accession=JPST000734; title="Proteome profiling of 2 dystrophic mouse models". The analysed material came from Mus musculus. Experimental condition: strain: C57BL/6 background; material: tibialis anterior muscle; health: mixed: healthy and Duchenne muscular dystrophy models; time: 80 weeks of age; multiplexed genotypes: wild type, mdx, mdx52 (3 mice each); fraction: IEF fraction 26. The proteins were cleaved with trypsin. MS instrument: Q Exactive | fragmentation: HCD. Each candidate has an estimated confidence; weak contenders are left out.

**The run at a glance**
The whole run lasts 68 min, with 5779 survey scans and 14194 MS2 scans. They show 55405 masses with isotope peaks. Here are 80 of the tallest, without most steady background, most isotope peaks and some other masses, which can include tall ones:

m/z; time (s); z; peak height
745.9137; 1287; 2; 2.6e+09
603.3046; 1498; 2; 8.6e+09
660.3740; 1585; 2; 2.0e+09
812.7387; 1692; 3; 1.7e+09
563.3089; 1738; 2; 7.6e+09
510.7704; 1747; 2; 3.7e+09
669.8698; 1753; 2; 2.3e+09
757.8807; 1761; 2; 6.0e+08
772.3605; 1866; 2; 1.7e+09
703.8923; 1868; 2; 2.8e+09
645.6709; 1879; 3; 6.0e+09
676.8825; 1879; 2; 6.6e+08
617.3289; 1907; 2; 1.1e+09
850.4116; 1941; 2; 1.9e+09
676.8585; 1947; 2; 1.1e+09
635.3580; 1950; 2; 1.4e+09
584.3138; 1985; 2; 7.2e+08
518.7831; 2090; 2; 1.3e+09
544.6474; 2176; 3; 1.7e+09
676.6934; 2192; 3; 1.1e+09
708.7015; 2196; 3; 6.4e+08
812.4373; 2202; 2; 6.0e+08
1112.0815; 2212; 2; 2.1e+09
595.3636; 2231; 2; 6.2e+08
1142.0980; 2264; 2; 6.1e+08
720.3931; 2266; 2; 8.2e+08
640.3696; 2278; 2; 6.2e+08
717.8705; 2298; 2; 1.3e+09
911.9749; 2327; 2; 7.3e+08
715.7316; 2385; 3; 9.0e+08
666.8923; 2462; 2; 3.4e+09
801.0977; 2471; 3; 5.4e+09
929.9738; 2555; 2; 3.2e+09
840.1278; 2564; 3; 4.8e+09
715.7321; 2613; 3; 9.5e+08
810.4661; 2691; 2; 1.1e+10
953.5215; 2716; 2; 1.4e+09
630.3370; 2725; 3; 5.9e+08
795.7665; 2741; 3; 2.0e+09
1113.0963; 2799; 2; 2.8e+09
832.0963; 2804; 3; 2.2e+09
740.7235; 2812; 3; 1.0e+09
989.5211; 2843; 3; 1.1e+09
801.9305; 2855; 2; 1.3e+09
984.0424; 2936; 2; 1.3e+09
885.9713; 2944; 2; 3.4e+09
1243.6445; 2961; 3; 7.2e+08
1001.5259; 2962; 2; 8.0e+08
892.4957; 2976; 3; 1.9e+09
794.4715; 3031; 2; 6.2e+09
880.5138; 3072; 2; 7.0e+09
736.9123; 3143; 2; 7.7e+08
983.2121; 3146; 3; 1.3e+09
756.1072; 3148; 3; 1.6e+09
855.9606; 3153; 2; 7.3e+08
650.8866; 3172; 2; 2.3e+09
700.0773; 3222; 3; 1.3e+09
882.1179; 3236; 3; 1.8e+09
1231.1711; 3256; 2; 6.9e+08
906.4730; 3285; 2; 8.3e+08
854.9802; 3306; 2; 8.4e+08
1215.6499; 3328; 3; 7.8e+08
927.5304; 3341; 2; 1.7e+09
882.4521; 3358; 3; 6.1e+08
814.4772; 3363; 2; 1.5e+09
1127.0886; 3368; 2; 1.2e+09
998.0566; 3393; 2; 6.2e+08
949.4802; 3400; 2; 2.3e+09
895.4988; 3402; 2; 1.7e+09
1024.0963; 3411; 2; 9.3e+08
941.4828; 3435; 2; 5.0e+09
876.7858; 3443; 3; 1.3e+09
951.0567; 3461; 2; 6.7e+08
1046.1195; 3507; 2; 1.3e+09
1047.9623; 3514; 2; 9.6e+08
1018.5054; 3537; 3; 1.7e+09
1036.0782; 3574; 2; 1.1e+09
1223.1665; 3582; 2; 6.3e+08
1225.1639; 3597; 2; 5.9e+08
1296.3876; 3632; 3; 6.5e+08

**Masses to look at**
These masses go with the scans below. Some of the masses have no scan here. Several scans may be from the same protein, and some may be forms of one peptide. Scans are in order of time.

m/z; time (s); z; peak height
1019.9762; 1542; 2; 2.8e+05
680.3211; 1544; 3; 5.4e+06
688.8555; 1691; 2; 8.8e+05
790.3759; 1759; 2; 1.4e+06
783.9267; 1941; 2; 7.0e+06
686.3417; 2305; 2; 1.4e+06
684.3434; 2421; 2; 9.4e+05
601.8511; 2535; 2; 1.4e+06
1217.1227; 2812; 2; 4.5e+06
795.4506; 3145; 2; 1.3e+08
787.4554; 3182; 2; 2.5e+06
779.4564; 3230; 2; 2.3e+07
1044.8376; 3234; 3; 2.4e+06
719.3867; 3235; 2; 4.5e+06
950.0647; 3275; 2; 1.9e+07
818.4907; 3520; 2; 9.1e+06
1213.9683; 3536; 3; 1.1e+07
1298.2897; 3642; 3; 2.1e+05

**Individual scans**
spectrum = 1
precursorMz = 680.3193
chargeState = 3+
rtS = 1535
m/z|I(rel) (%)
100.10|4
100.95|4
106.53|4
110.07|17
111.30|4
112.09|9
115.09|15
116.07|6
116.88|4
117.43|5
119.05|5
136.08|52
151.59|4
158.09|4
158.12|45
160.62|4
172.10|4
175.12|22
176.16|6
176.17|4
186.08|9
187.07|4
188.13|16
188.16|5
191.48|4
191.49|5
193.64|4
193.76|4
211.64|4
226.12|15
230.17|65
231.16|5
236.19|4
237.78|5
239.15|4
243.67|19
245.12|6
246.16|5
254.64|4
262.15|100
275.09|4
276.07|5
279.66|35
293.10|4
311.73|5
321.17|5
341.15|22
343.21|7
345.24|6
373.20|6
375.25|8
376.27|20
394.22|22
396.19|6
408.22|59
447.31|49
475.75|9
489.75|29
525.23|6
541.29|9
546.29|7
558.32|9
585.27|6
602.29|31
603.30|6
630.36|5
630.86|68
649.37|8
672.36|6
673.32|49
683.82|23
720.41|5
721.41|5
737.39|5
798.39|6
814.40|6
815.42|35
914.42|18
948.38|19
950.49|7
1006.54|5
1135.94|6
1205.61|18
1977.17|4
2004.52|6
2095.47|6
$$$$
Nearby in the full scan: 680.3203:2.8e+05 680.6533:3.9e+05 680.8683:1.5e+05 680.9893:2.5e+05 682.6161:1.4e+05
Putative IDs:
#1 [TMT6plex]-RGDAGEYLC[Carbamidomethyl]DAPQDSR [very high, 99%]
Source protein: MKIAA0657 protein (mKIAA0657, Q80TU8)
Ions assigned:
  112.09 Imm-R-NH3
  136.08 Imm-Y
  158.09 y1-NH3
  175.12 y1
  187.07 internal-DA
  193.64 b1++
  226.12 internal-PQ
  230.17 cleaved tag
  245.12 y2-NH3
  262.15 y2
  276.07 internal-C[Carbamidomethyl]D
  279.66 b3++
  341.15 internal-PQD
  408.22 b6++
  489.75 b7++
  541.29 b3-NH3
  546.29 b8++
  558.32 b3
  585.27 y5-NH3
  602.29 y5
  673.32 y6
  683.82 b10++
  798.39 b6-NH3
  815.42 b6
  948.38 y8

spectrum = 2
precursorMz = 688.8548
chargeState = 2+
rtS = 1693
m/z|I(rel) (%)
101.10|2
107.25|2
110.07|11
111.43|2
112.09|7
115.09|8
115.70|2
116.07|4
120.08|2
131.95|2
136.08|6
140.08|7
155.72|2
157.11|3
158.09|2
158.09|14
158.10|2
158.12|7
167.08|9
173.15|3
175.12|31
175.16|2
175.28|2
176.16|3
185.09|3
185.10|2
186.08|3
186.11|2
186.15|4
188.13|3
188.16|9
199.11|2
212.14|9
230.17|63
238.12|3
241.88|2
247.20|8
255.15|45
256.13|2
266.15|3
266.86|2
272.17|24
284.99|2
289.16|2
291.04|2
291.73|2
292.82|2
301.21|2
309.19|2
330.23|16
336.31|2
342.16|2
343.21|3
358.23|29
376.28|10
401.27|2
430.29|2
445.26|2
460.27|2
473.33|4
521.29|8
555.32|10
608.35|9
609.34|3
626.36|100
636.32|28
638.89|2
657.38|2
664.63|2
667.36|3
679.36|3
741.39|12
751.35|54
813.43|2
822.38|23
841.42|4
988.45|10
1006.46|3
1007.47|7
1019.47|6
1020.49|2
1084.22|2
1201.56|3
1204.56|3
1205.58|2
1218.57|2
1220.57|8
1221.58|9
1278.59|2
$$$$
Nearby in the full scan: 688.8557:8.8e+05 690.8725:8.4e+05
Putative IDs:
#1 [TMT6plex]-QYDDAPSVPR [very high, 99%]
Source protein: Junctional cadherin 5-associated protein (Jcad, Q5DTX6)
Ions assigned:
  112.09 Imm-R-NH3
  136.08 Imm-Y
  157.11 y1-H2O
  158.09 y1-NH3
  167.08 internal-PS-H2O
  175.12 y1
  185.09 internal-PS
  230.17 cleaved tag
  238.12 internal-APS-H2O
  255.15 y2-NH3
  256.13 internal-APS
  272.17 y2
  330.23 a1
  358.23 b1
  521.29 b2
  555.32 y5
  608.35 y6-H2O
  609.34 y6-NH3
  626.36 y6
  636.32 b3
  741.39 y7
  751.35 b4
  822.38 b5
  988.45 b7-H2O
  1006.46 b7
  1019.47 y9

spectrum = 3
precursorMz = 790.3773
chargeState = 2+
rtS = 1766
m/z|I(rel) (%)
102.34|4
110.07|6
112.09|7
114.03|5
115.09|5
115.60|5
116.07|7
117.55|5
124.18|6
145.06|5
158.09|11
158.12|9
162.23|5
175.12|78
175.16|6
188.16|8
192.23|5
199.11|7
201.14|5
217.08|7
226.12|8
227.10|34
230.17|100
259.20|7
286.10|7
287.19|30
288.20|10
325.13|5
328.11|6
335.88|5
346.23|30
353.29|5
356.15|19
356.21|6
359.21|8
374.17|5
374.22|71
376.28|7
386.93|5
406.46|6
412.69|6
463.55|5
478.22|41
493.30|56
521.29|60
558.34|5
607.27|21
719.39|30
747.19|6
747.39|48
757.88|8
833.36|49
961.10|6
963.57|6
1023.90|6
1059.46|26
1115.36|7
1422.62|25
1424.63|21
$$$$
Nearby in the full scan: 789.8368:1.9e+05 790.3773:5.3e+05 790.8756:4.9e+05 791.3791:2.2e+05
Putative IDs:
#1 [TMT6plex]-GSFPEPEESSER [very high, 99%]
Source protein: Latent-transforming growth factor beta-binding protein 4 (Ltbp4, Q8K4G1)
Ions assigned:
  112.09 Imm-R-NH3
  158.09 y1-NH3
  175.12 y1
  199.11 internal-PE-CO
  217.08 internal-ES
  227.10 internal-PE
  230.17 cleaved tag
  259.20 a1
  287.19 b1
  346.23 a2
  356.15 internal-EPE
  356.21 b2-H2O
  374.17 y3-NH3
  374.22 b2
  478.22 y4
  493.30 a3
  521.29 b3
  607.27 y5
  719.39 a5
  747.39 b5
  833.36 y7
  1059.46 y9

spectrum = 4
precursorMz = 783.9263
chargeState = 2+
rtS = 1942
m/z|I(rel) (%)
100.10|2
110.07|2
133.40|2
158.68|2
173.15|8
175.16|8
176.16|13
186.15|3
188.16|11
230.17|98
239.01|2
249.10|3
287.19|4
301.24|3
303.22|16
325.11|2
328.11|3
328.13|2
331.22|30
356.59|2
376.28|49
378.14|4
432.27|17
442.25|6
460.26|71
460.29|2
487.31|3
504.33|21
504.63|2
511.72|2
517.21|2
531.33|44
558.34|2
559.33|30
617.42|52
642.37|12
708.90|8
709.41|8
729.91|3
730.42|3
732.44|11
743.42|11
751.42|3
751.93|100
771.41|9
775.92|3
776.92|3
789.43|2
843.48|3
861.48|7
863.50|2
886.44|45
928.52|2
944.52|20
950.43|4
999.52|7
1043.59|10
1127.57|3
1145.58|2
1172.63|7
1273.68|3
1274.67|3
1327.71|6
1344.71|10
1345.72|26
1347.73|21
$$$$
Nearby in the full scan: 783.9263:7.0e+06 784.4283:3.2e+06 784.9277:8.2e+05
Putative IDs:
#1 [TMT6plex]-TEVM[Oxidation]EDLQK[TMT6plex] [very high, 99%]
Source protein: Serine/threonine-protein kinase SIK3 (Sik3, Q6P4S6)
Ions assigned:
  230.17 cleaved tag
  303.22 a1
  331.22 b1
  376.28 y1
  432.27 a2
  442.25 b2-H2O
  460.26 b2
  487.31 y2-NH3
  504.33 y2
  531.33 a3
  559.33 b3
  617.42 y3
  642.37 b4-CH4SO
  732.44 y4
  751.93 precursor-CH4SO++
  771.41 b5-CH4SO
  843.48 y5-H2O
  861.48 y5
  886.44 b6-CH4SO
  944.52 y6-CH4SO
  950.43 b6
  999.52 b7-CH4SO
  1043.59 y7-CH4SO
  1172.63 y8-CH4SO

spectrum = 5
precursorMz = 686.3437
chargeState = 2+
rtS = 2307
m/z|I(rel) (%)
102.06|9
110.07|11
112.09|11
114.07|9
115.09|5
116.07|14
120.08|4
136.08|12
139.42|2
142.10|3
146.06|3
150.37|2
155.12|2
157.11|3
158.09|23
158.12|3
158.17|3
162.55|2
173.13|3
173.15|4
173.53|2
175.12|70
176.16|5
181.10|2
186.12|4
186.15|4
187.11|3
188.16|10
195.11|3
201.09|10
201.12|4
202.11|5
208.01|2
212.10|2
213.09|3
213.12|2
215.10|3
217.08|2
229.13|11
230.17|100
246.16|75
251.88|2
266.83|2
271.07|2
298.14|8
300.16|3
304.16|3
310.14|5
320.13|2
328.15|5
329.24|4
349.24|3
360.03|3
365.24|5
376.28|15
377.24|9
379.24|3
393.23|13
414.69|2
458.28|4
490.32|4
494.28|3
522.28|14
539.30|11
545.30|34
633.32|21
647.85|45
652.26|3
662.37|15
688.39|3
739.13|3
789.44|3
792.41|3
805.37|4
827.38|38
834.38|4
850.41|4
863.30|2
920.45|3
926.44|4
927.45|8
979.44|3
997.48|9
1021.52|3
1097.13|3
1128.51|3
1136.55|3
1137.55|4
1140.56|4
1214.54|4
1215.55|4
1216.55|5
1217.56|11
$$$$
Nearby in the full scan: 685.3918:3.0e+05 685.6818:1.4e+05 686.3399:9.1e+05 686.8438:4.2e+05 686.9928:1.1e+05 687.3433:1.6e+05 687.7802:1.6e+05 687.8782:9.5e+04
Putative IDs:
#1 [TMT6plex]-YEW[Trp->Kynurenin]DVAEAR [high, 90%]
Source protein: Elongation factor 2 (Eef2, P58252)
Ions assigned:
  102.06 Imm-E
  112.09 Imm-R-NH3
  136.08 Imm-Y
  157.11 y1-H2O
  158.09 y1-NH3
  175.12 y1
  229.13 y2-NH3
  230.17 cleaved tag
  246.16 y2
  300.16 internal-VAE
  365.24 a1
  393.23 b1
  494.28 a2
  522.28 b2
  545.30 y5
  827.38 b4
  850.41 y7
  926.44 b5
  979.44 y8
  997.48 b6

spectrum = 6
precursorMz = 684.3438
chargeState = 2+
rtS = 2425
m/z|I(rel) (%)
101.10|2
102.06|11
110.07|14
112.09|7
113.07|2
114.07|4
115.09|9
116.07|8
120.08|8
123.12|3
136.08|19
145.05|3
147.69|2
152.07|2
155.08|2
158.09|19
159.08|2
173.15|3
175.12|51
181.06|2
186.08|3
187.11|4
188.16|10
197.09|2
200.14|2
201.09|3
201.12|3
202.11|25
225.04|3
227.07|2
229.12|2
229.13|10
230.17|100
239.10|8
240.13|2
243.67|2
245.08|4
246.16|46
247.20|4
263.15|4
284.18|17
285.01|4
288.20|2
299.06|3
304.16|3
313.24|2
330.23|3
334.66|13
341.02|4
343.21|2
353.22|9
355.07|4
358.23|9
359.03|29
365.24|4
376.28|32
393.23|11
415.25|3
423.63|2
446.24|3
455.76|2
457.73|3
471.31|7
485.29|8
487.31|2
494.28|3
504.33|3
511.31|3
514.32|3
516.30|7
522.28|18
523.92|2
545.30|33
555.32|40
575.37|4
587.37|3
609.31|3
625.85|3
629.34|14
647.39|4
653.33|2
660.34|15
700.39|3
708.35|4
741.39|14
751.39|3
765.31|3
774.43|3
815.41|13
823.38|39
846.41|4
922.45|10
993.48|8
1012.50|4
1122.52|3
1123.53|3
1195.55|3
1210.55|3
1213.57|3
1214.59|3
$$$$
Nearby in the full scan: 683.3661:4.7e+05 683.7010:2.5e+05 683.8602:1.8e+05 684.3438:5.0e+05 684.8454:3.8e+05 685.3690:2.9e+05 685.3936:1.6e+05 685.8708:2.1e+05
Relative to scan 5, the neutral mass is about 4.00 Da lighter. Shared peaks include scan 5's b1, b2, y1, y2 and y5. Shifted by that mass: that scan's b4 to 823.38, b5 to 922.45, b6 to 993.48, y7 to 846.41.
Putative IDs:
#1 [TMT6plex]-YEWDVAEAR [very high, 99%]
Source protein: Elongation factor 2 (Eef2, P58252)
Ions assigned:
  102.06 Imm-E
  112.09 Imm-R-NH3
  136.08 Imm-Y
  158.09 y1-NH3
  175.12 y1
  229.13 y2-NH3
  230.17 cleaved tag
  246.16 y2
  365.24 a1
  393.23 b1
  446.24 y4
  494.28 a2
  522.28 b2
  545.30 y5
  708.35 b3
  823.38 b4
  846.41 y7
  922.45 b5
  993.48 b6
  1122.52 b7
  1123.53 b7 isotope

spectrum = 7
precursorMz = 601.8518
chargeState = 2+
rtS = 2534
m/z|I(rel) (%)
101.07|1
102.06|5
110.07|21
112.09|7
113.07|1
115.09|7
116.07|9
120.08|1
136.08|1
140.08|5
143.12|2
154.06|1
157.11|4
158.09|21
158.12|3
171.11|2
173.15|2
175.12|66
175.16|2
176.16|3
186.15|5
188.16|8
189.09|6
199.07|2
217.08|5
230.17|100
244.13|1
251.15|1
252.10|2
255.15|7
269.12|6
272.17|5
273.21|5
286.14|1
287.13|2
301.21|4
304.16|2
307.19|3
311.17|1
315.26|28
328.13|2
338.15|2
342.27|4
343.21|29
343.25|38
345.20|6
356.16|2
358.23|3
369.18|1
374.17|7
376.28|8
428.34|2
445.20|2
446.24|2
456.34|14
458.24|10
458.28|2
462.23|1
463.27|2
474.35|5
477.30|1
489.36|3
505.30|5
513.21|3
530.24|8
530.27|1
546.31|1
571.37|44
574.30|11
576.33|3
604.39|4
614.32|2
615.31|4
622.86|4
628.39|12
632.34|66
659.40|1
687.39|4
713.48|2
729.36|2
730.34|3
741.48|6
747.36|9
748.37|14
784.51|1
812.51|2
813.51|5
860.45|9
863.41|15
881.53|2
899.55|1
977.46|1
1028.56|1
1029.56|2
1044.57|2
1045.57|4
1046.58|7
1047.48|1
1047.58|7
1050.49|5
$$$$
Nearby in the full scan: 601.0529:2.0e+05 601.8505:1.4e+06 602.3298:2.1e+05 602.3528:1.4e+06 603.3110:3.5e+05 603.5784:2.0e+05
Putative IDs:
#1 [TMT6plex]-ILN[Deamidated]GLASER [very high, 99%]
Source protein: Mechanosensitive cation channel TMEM63A (Tmem63a, Q91YT8)
Ions assigned:
  102.06 Imm-E
  112.09 Imm-R-NH3
  143.12 internal-GL-CO
  157.11 y1-H2O
  158.09 y1-NH3
  171.11 internal-GL
  175.12 y1
  189.09 internal-SE-CO
  199.07 internal-SE-H2O
  217.08 internal-SE
  230.17 cleaved tag
  286.14 internal-LN[Deamidated]G
  287.13 y2-NH3
  304.16 y2
  315.26 a1
  343.25 b1
  374.17 y3-NH3
  428.34 a2
  445.20 y4-NH3
  456.34 b2
  462.23 y4
  571.37 b3
  614.32 y6-H2O
  615.31 y6-NH3
  628.39 b4
  632.34 y6
  713.48 a5
  729.36 y7-H2O
  730.34 y7-NH3
  741.48 b5
  747.36 y7
  784.51 a6
  812.51 b6
  860.45 y8
  881.53 b7-H2O
  899.55 b7

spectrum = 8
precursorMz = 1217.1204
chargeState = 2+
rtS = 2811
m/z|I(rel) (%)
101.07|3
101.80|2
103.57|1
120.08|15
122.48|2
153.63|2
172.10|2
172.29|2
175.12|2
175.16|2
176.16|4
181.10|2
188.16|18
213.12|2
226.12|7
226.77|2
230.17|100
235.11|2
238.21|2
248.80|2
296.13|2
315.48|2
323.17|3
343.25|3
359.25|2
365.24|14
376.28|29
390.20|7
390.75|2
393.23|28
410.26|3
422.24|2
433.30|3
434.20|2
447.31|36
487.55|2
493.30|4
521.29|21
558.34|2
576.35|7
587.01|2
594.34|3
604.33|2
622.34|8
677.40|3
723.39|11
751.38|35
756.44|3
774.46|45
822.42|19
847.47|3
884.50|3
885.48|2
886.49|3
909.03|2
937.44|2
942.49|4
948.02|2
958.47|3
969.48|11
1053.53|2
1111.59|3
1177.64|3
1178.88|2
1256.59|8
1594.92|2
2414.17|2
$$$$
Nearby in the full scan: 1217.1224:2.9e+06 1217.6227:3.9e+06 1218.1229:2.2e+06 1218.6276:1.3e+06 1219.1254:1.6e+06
Putative IDs:
#1 [TMT6plex]-YQTEAFTADFQQPTEAK[TMT6plex] [very high, 99%]
Source protein: Serine (or cysteine) peptidase inhibitor, clade A, member 3K (Serpina3k, A0A0R4J0I1)
Ions assigned:
  101.07 Imm-Q
  120.08 Imm-F
  226.12 internal-QP
  230.17 cleaved tag
  359.25 y1-NH3
  365.24 a1
  376.28 y1
  393.23 b1
  447.31 y2
  493.30 a2
  521.29 b2
  558.34 y3-H2O
  576.35 y3
  594.34 a3
  604.33 b3-H2O
  622.34 b3
  677.40 y4
  723.39 a4
  751.38 b4
  756.44 y5-H2O
  774.46 y5
  822.42 b5
  884.50 y6-H2O
  885.48 y6-NH3
  886.49 y6-NH3 isotope
  969.48 b6
  1177.64 y8
  1256.59 b9

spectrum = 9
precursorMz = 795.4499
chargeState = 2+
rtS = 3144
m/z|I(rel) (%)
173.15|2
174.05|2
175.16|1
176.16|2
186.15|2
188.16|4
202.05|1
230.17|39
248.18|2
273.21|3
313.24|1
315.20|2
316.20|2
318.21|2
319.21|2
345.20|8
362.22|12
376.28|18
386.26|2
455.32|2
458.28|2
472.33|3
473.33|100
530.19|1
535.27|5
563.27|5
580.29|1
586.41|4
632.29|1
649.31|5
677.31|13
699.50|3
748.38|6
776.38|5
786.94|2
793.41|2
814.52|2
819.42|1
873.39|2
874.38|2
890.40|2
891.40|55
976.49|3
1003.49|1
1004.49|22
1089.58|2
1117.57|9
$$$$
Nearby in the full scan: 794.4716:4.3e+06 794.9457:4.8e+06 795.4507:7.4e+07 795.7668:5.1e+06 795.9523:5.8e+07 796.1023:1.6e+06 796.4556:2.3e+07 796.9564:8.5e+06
Putative IDs:
#1 [TMT6plex]-DW[Dioxidation]NVDLIPK[TMT6plex] [high, 90%]
Source protein: Rab GDP dissociation inhibitor beta (Gdi2, Q61598) (or a close relative)
Ions assigned:
  230.17 cleaved tag
  345.20 b1
  376.28 y1
  455.32 y2-H2O
  473.33 y2
  535.27 a2
  563.27 b2
  586.41 y3
  649.31 a3
  677.31 b3
  699.50 y4
  748.38 a4
  776.38 b4
  786.94 precursor-NH3++
  814.52 y5
  873.39 b5-H2O
  874.38 b5-NH3
  891.40 b5
  976.49 a6
  1004.49 b6
  1089.58 a7
  1117.57 b7

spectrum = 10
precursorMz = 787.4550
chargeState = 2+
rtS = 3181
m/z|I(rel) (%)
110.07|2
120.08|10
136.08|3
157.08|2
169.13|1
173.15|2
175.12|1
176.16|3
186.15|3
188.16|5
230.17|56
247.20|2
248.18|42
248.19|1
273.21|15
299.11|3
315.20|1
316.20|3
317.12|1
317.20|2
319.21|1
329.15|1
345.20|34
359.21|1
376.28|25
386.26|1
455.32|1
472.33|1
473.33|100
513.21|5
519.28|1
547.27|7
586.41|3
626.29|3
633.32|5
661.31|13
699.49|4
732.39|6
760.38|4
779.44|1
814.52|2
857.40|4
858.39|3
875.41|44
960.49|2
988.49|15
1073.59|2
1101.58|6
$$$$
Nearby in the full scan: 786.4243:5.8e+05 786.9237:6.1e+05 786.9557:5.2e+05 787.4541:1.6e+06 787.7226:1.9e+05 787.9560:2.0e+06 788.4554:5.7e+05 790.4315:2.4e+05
Relative to scan 9, this peptide measures about 15.99 Da lighter. Shared peaks include that scan's b1, y1, y2, y3, y4 and y5. Shifted by that mass: that scan's b2 to 547.27, b3 to 661.31, b4 to 760.38, b5 to 875.41, b6 to 988.49.
Putative IDs:
#1 [TMT6plex]-DW[Oxidation]NVDLIPK[TMT6plex] [high, 90%]
Source protein: Rab GDP dissociation inhibitor beta (Gdi2, Q61598) (or a close relative)
Ions assigned:
  230.17 cleaved tag
  317.12 internal-W[Oxidation]N
  317.20 a1
  329.15 internal-NVD
  345.20 b1
  376.28 y1
  455.32 y2-H2O
  473.33 y2
  519.28 a2
  547.27 b2
  586.41 y3
  633.32 a3
  661.31 b3
  699.49 y4
  732.39 a4
  760.38 b4
  814.52 y5
  857.40 b5-H2O
  875.41 b5
  960.49 a6
  988.49 b6
  1073.59 a7
  1101.58 b7

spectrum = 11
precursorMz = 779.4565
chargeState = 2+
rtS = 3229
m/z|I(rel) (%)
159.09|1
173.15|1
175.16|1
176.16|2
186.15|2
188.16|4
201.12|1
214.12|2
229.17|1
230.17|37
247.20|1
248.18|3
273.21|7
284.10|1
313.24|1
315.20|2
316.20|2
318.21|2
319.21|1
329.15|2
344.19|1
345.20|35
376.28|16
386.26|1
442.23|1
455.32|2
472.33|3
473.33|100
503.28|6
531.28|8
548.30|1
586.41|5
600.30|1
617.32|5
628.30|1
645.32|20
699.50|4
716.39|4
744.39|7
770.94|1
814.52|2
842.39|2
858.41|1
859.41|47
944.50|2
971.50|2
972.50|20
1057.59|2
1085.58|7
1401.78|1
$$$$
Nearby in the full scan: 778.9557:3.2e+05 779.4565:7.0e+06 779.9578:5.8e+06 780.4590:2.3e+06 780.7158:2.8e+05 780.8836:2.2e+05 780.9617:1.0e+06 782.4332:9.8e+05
Compared with scan 10, the neutral mass is about 16.00 Da lighter. Shared peaks include scan 10's b1, y1, y2, y3, y4 and y5. Shifted by that mass: scan 10's b2 to 531.28, b3 to 645.32, b4 to 744.39, b5 to 859.41, b6 to 972.50.
Putative IDs:
#1 [TMT6plex]-DWNVDLIPK[TMT6plex] [very high, 99%]
Source protein: Rab GDP dissociation inhibitor beta (Gdi2, Q61598) (or a close relative)
Ions assigned:
  159.09 Imm-W
  214.12 internal-NV
  230.17 cleaved tag
  329.15 internal-NVD
  345.20 b1
  376.28 y1
  442.23 internal-NVDL
  455.32 y2-H2O
  473.33 y2
  503.28 a2
  531.28 b2
  586.41 y3
  617.32 a3
  628.30 b3-NH3
  645.32 b3
  699.50 y4
  716.39 a4
  744.39 b4
  770.94 precursor-NH3++
  814.52 y5
  842.39 b5-NH3
  859.41 b5
  944.50 a6
  972.50 b6
  1057.59 a7
  1085.58 b7

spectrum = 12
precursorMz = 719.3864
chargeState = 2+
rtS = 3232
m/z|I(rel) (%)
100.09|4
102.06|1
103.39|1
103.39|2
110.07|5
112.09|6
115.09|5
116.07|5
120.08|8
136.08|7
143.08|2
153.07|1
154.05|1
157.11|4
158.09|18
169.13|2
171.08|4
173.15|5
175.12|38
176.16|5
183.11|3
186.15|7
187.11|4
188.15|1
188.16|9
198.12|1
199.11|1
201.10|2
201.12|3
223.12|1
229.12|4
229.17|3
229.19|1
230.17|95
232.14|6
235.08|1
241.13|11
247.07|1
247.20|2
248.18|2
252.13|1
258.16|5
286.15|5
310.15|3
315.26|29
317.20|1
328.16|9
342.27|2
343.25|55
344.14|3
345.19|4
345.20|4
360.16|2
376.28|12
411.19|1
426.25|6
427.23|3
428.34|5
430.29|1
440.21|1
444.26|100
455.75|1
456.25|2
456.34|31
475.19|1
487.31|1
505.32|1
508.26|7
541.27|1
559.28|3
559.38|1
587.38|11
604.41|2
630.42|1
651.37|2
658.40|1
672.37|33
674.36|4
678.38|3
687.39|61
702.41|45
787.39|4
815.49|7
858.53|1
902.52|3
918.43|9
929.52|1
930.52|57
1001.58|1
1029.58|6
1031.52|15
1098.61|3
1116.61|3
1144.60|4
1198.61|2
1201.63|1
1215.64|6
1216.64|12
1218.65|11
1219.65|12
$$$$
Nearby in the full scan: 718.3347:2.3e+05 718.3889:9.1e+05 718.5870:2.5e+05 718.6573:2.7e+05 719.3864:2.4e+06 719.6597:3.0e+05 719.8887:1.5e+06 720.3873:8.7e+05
Putative IDs:
#1 [TMT6plex]-LLMDLDVSM[Oxidation]R [very high, 99%]
Source protein: Dual specificity mitogen-activated protein kinase kinase 6 (Map2k6, P70236)
Ions assigned:
  112.09 Imm-R-NH3
  157.11 y1-H2O
  158.09 y1-NH3
  175.12 y1
  230.17 cleaved tag
  258.16 y2-CH4SO
  315.26 a1
  343.25 b1
  344.14 internal-DLD
  345.19 y3-CH4SO
  360.16 internal-LMD
  428.34 a2
  444.26 y4-CH4SO
  456.34 b2
  475.19 internal-MDLD
  508.26 y4
  559.28 y5-CH4SO
  559.38 a3
  587.38 b3
  672.37 y6-CH4SO
  687.39 precursor-CH4SO++
  702.41 b4
  787.39 y7-CH4SO
  815.49 b5
  902.52 a6
  918.43 y8-CH4SO
  930.52 b6
  1029.58 b7
  1031.52 y9-CH4SO
  1098.61 b8-H2O
  1116.61 b8

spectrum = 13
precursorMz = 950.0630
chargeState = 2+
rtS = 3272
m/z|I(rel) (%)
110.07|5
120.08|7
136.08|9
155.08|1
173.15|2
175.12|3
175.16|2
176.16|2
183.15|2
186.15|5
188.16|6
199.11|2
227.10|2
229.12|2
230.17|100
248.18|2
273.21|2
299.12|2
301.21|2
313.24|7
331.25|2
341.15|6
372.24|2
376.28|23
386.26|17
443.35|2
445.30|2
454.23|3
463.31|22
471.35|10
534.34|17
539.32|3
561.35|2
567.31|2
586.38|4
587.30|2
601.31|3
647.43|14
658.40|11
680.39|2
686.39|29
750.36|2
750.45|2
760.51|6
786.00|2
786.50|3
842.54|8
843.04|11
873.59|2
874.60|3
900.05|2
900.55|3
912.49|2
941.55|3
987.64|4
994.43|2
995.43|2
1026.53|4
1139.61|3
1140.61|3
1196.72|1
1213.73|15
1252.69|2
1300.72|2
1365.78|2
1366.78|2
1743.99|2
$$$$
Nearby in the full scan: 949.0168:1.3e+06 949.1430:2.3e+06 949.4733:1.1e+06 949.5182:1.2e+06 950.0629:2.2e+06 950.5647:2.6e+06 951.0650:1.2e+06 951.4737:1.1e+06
Putative IDs:
#1 [TMT6plex]-DLK[Succinyl]PENLLLASK[TMT6plex] [high, 90%]
Source protein: Calcium/calmodulin-dependent protein kinase type II subunit gamma (Camk2g, Q923T9) (or a close relative)
Ions assigned:
  230.17 cleaved tag
  341.15 internal-PEN
  376.28 y1
  445.30 y2-H2O
  454.23 internal-PENL
  463.31 y2
  534.34 y3
  567.31 internal-PENLL
  647.43 y4
  658.40 a3
  680.39 internal-PENLLL
  686.39 b3
  760.51 y5
  873.59 y6
  912.49 b5
  941.55 precursor-NH3++
  987.64 y7
  1026.53 b6
  1139.61 b7
  1140.61 b7 isotope
  1213.73 y9
  1252.69 b8
  1365.78 b9
  1366.78 b9 isotope

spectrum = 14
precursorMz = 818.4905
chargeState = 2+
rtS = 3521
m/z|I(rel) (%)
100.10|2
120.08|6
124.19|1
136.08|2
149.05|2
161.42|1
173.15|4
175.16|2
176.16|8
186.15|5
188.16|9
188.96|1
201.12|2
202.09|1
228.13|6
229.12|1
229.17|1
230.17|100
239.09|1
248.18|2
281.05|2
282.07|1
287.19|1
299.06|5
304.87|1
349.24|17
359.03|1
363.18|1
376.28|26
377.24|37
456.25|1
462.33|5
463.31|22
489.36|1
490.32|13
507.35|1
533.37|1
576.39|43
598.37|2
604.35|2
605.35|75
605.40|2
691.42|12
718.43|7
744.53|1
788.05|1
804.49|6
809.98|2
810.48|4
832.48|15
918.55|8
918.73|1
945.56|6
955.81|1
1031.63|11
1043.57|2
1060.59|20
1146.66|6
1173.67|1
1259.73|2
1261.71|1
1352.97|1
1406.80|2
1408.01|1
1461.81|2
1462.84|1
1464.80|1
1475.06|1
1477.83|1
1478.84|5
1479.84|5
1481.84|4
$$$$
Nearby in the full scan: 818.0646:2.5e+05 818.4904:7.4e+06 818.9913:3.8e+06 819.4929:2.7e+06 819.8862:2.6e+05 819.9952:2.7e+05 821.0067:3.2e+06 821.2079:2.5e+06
Putative IDs:
#1 [TMT6plex]-FLDLNLDLSK[TMT6plex] [very high, 99%]
Source protein: NADH dehydrogenase [ubiquinone] flavoprotein 3, mitochondrial (Ndufv3, Q8BK30)
Ions assigned:
  120.08 Imm-F
  201.12 internal-LS
  228.13 internal-LN
  229.12 internal-LD
  230.17 cleaved tag
  349.24 a1
  376.28 y1
  377.24 b1
  456.25 internal-LDLN
  462.33 a2
  463.31 y2
  490.32 b2
  576.39 y3
  605.35 b3
  691.42 y4
  718.43 b4
  809.98 precursor-NH3++
  810.48 precursor-NH3++ isotope
  832.48 b5
  918.55 y6
  945.56 b6
  1031.63 y7
  1043.57 b7-NH3
  1060.59 b7
  1146.66 y8
  1173.67 b8
  1259.73 y9

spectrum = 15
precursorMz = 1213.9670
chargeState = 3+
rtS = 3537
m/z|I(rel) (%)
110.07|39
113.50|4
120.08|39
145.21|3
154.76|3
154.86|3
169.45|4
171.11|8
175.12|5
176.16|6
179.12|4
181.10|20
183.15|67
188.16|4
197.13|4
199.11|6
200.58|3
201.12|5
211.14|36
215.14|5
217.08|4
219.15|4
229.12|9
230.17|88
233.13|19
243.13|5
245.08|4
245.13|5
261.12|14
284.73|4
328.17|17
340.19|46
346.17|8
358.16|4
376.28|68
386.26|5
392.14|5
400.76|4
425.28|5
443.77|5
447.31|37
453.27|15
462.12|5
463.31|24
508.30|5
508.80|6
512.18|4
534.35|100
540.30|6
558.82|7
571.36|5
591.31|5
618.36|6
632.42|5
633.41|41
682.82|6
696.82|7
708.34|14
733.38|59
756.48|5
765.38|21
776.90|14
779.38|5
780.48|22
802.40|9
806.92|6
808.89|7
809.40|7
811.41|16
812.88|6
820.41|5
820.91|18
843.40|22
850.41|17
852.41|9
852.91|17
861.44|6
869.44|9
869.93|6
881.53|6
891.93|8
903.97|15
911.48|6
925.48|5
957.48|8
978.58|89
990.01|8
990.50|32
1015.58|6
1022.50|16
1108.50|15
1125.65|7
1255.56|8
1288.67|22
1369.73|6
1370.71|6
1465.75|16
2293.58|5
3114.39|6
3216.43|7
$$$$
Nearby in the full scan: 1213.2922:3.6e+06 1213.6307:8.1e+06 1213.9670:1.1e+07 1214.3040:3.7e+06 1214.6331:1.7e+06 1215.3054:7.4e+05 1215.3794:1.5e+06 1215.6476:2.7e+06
Putative IDs:
#1 [TMT6plex]-M[Oxidation]K[TMT6plex]ESETFSDSSPIEIIDEFPTFVSAK[TMT6plex] via the M+2 peak [very high, 99%]
Source protein: Reticulon-4 (Rtn4, Q99P72)
Ions assigned:
  120.08 Imm-F
  230.17 cleaved tag
  328.17 internal-FPT-H2O
  340.19 internal-PIE
  346.17 internal-FPT
  358.16 internal-IDE
  376.28 y1
  392.14 internal-DEF
  447.31 y2
  453.27 internal-PIEI
  534.35 y3
  540.30 b5++
  633.41 y4
  733.38 y11-NH3++
  765.38 b9++
  780.48 y5
  808.89 b10++
  809.40 b10++ isotope
  843.40 b11-H2O++
  852.41 b11++
  852.91 b11++ isotope
  881.53 y6
  891.93 b12-H2O++
  957.48 b13++
  978.58 y7
  1015.58 b5-CH4SO
  1125.65 y8
  1369.73 y10
  1465.75 b9-CH4SO

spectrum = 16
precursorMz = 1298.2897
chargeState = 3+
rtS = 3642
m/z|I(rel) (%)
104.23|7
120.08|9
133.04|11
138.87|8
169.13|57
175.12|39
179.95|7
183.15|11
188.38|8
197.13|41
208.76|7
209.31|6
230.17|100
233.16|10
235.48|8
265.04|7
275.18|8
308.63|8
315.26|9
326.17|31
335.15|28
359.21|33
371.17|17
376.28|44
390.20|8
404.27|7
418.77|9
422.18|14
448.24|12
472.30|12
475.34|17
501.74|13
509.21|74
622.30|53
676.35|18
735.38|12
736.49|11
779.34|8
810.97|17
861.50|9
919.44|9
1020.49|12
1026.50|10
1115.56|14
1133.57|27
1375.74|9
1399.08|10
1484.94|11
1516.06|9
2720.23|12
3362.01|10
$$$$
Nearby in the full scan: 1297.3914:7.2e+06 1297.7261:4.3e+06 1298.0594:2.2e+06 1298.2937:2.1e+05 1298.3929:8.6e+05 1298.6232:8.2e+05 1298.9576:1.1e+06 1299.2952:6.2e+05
Putative IDs:
#1 [TMT6plex]-SMIDNETLPVEFLGGQPLC[Carbamidomethyl]MNQYYQILSSC[Carbamidomethyl]R [high, 90%]
Source protein: Carnitine O-acetyltransferase (Crat, P47934)
Ions assigned:
  120.08 Imm-F
  133.04 Imm-C(cam)
  175.12 y1
  230.17 cleaved tag
  326.17 internal-PVE
  335.15 y2
  371.17 internal-PLC[Carbamidomethyl]
  390.20 internal-EFL
  422.18 y3
  448.24 b2
  509.21 y4
  622.30 y5
  676.35 b4
  735.38 y6
  919.44 b6
  1020.49 b7
  1026.50 y8
  1115.56 b8-H2O
  1133.57 b8

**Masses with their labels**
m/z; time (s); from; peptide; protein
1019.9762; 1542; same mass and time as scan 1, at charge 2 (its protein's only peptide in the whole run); [TMT6plex]-RGDAGEYLC[Carbamidomethyl]DAPQDSR; MKIAA0657 protein (Q80TU8) (rests on one peptide)
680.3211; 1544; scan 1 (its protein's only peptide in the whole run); [TMT6plex]-RGDAGEYLC[Carbamidomethyl]DAPQDSR; MKIAA0657 protein (Q80TU8) (rests on one peptide)
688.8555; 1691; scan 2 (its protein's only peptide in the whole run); [TMT6plex]-QYDDAPSVPR; Jcad (rests on one peptide)
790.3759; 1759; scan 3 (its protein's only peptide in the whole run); [TMT6plex]-GSFPEPEESSER; Ltbp4 (rests on one peptide)
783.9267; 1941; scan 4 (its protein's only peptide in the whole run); [TMT6plex]-TEVM[Oxidation]EDLQK[TMT6plex]; Sik3 (rests on one peptide)
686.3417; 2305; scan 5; [TMT6plex]-YEW[Trp->Kynurenin]DVAEAR; Eef2
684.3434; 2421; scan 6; [TMT6plex]-YEWDVAEAR; Eef2
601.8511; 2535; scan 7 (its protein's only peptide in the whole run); [TMT6plex]-ILN[Deamidated]GLASER; Tmem63a (rests on one peptide)
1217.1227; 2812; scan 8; [TMT6plex]-YQTEAFTADFQQPTEAK[TMT6plex]; Serpina3k
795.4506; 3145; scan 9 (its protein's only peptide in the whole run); [TMT6plex]-DW[Dioxidation]NVDLIPK[TMT6plex]; Gdi2 (or a close relative) (rests on one peptide)
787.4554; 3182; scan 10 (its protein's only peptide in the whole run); [TMT6plex]-DW[Oxidation]NVDLIPK[TMT6plex]; Gdi2 (or a close relative) (rests on one peptide)
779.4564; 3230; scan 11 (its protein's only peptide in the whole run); [TMT6plex]-DWNVDLIPK[TMT6plex]; Gdi2 (or a close relative) (rests on one peptide)
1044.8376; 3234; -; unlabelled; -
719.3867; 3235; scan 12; [TMT6plex]-LLMDLDVSM[Oxidation]R; Map2k6
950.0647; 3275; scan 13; [TMT6plex]-DLK[Succinyl]PENLLLASK[TMT6plex]; Camk2g (or a close relative)
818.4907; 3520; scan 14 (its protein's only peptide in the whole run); [TMT6plex]-FLDLNLDLSK[TMT6plex]; Ndufv3 (rests on one peptide)
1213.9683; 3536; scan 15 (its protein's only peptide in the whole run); [TMT6plex]-M[Oxidation]K[TMT6plex]ESETFSDSSPIEIIDEFPTFVSAK[TMT6plex] via the M+2 peak; Rtn4 (rests on one peptide)
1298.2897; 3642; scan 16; [TMT6plex]-SMIDNETLPVEFLGGQPLC[Carbamidomethyl]MNQYYQILSSC[Carbamidomethyl]R; Crat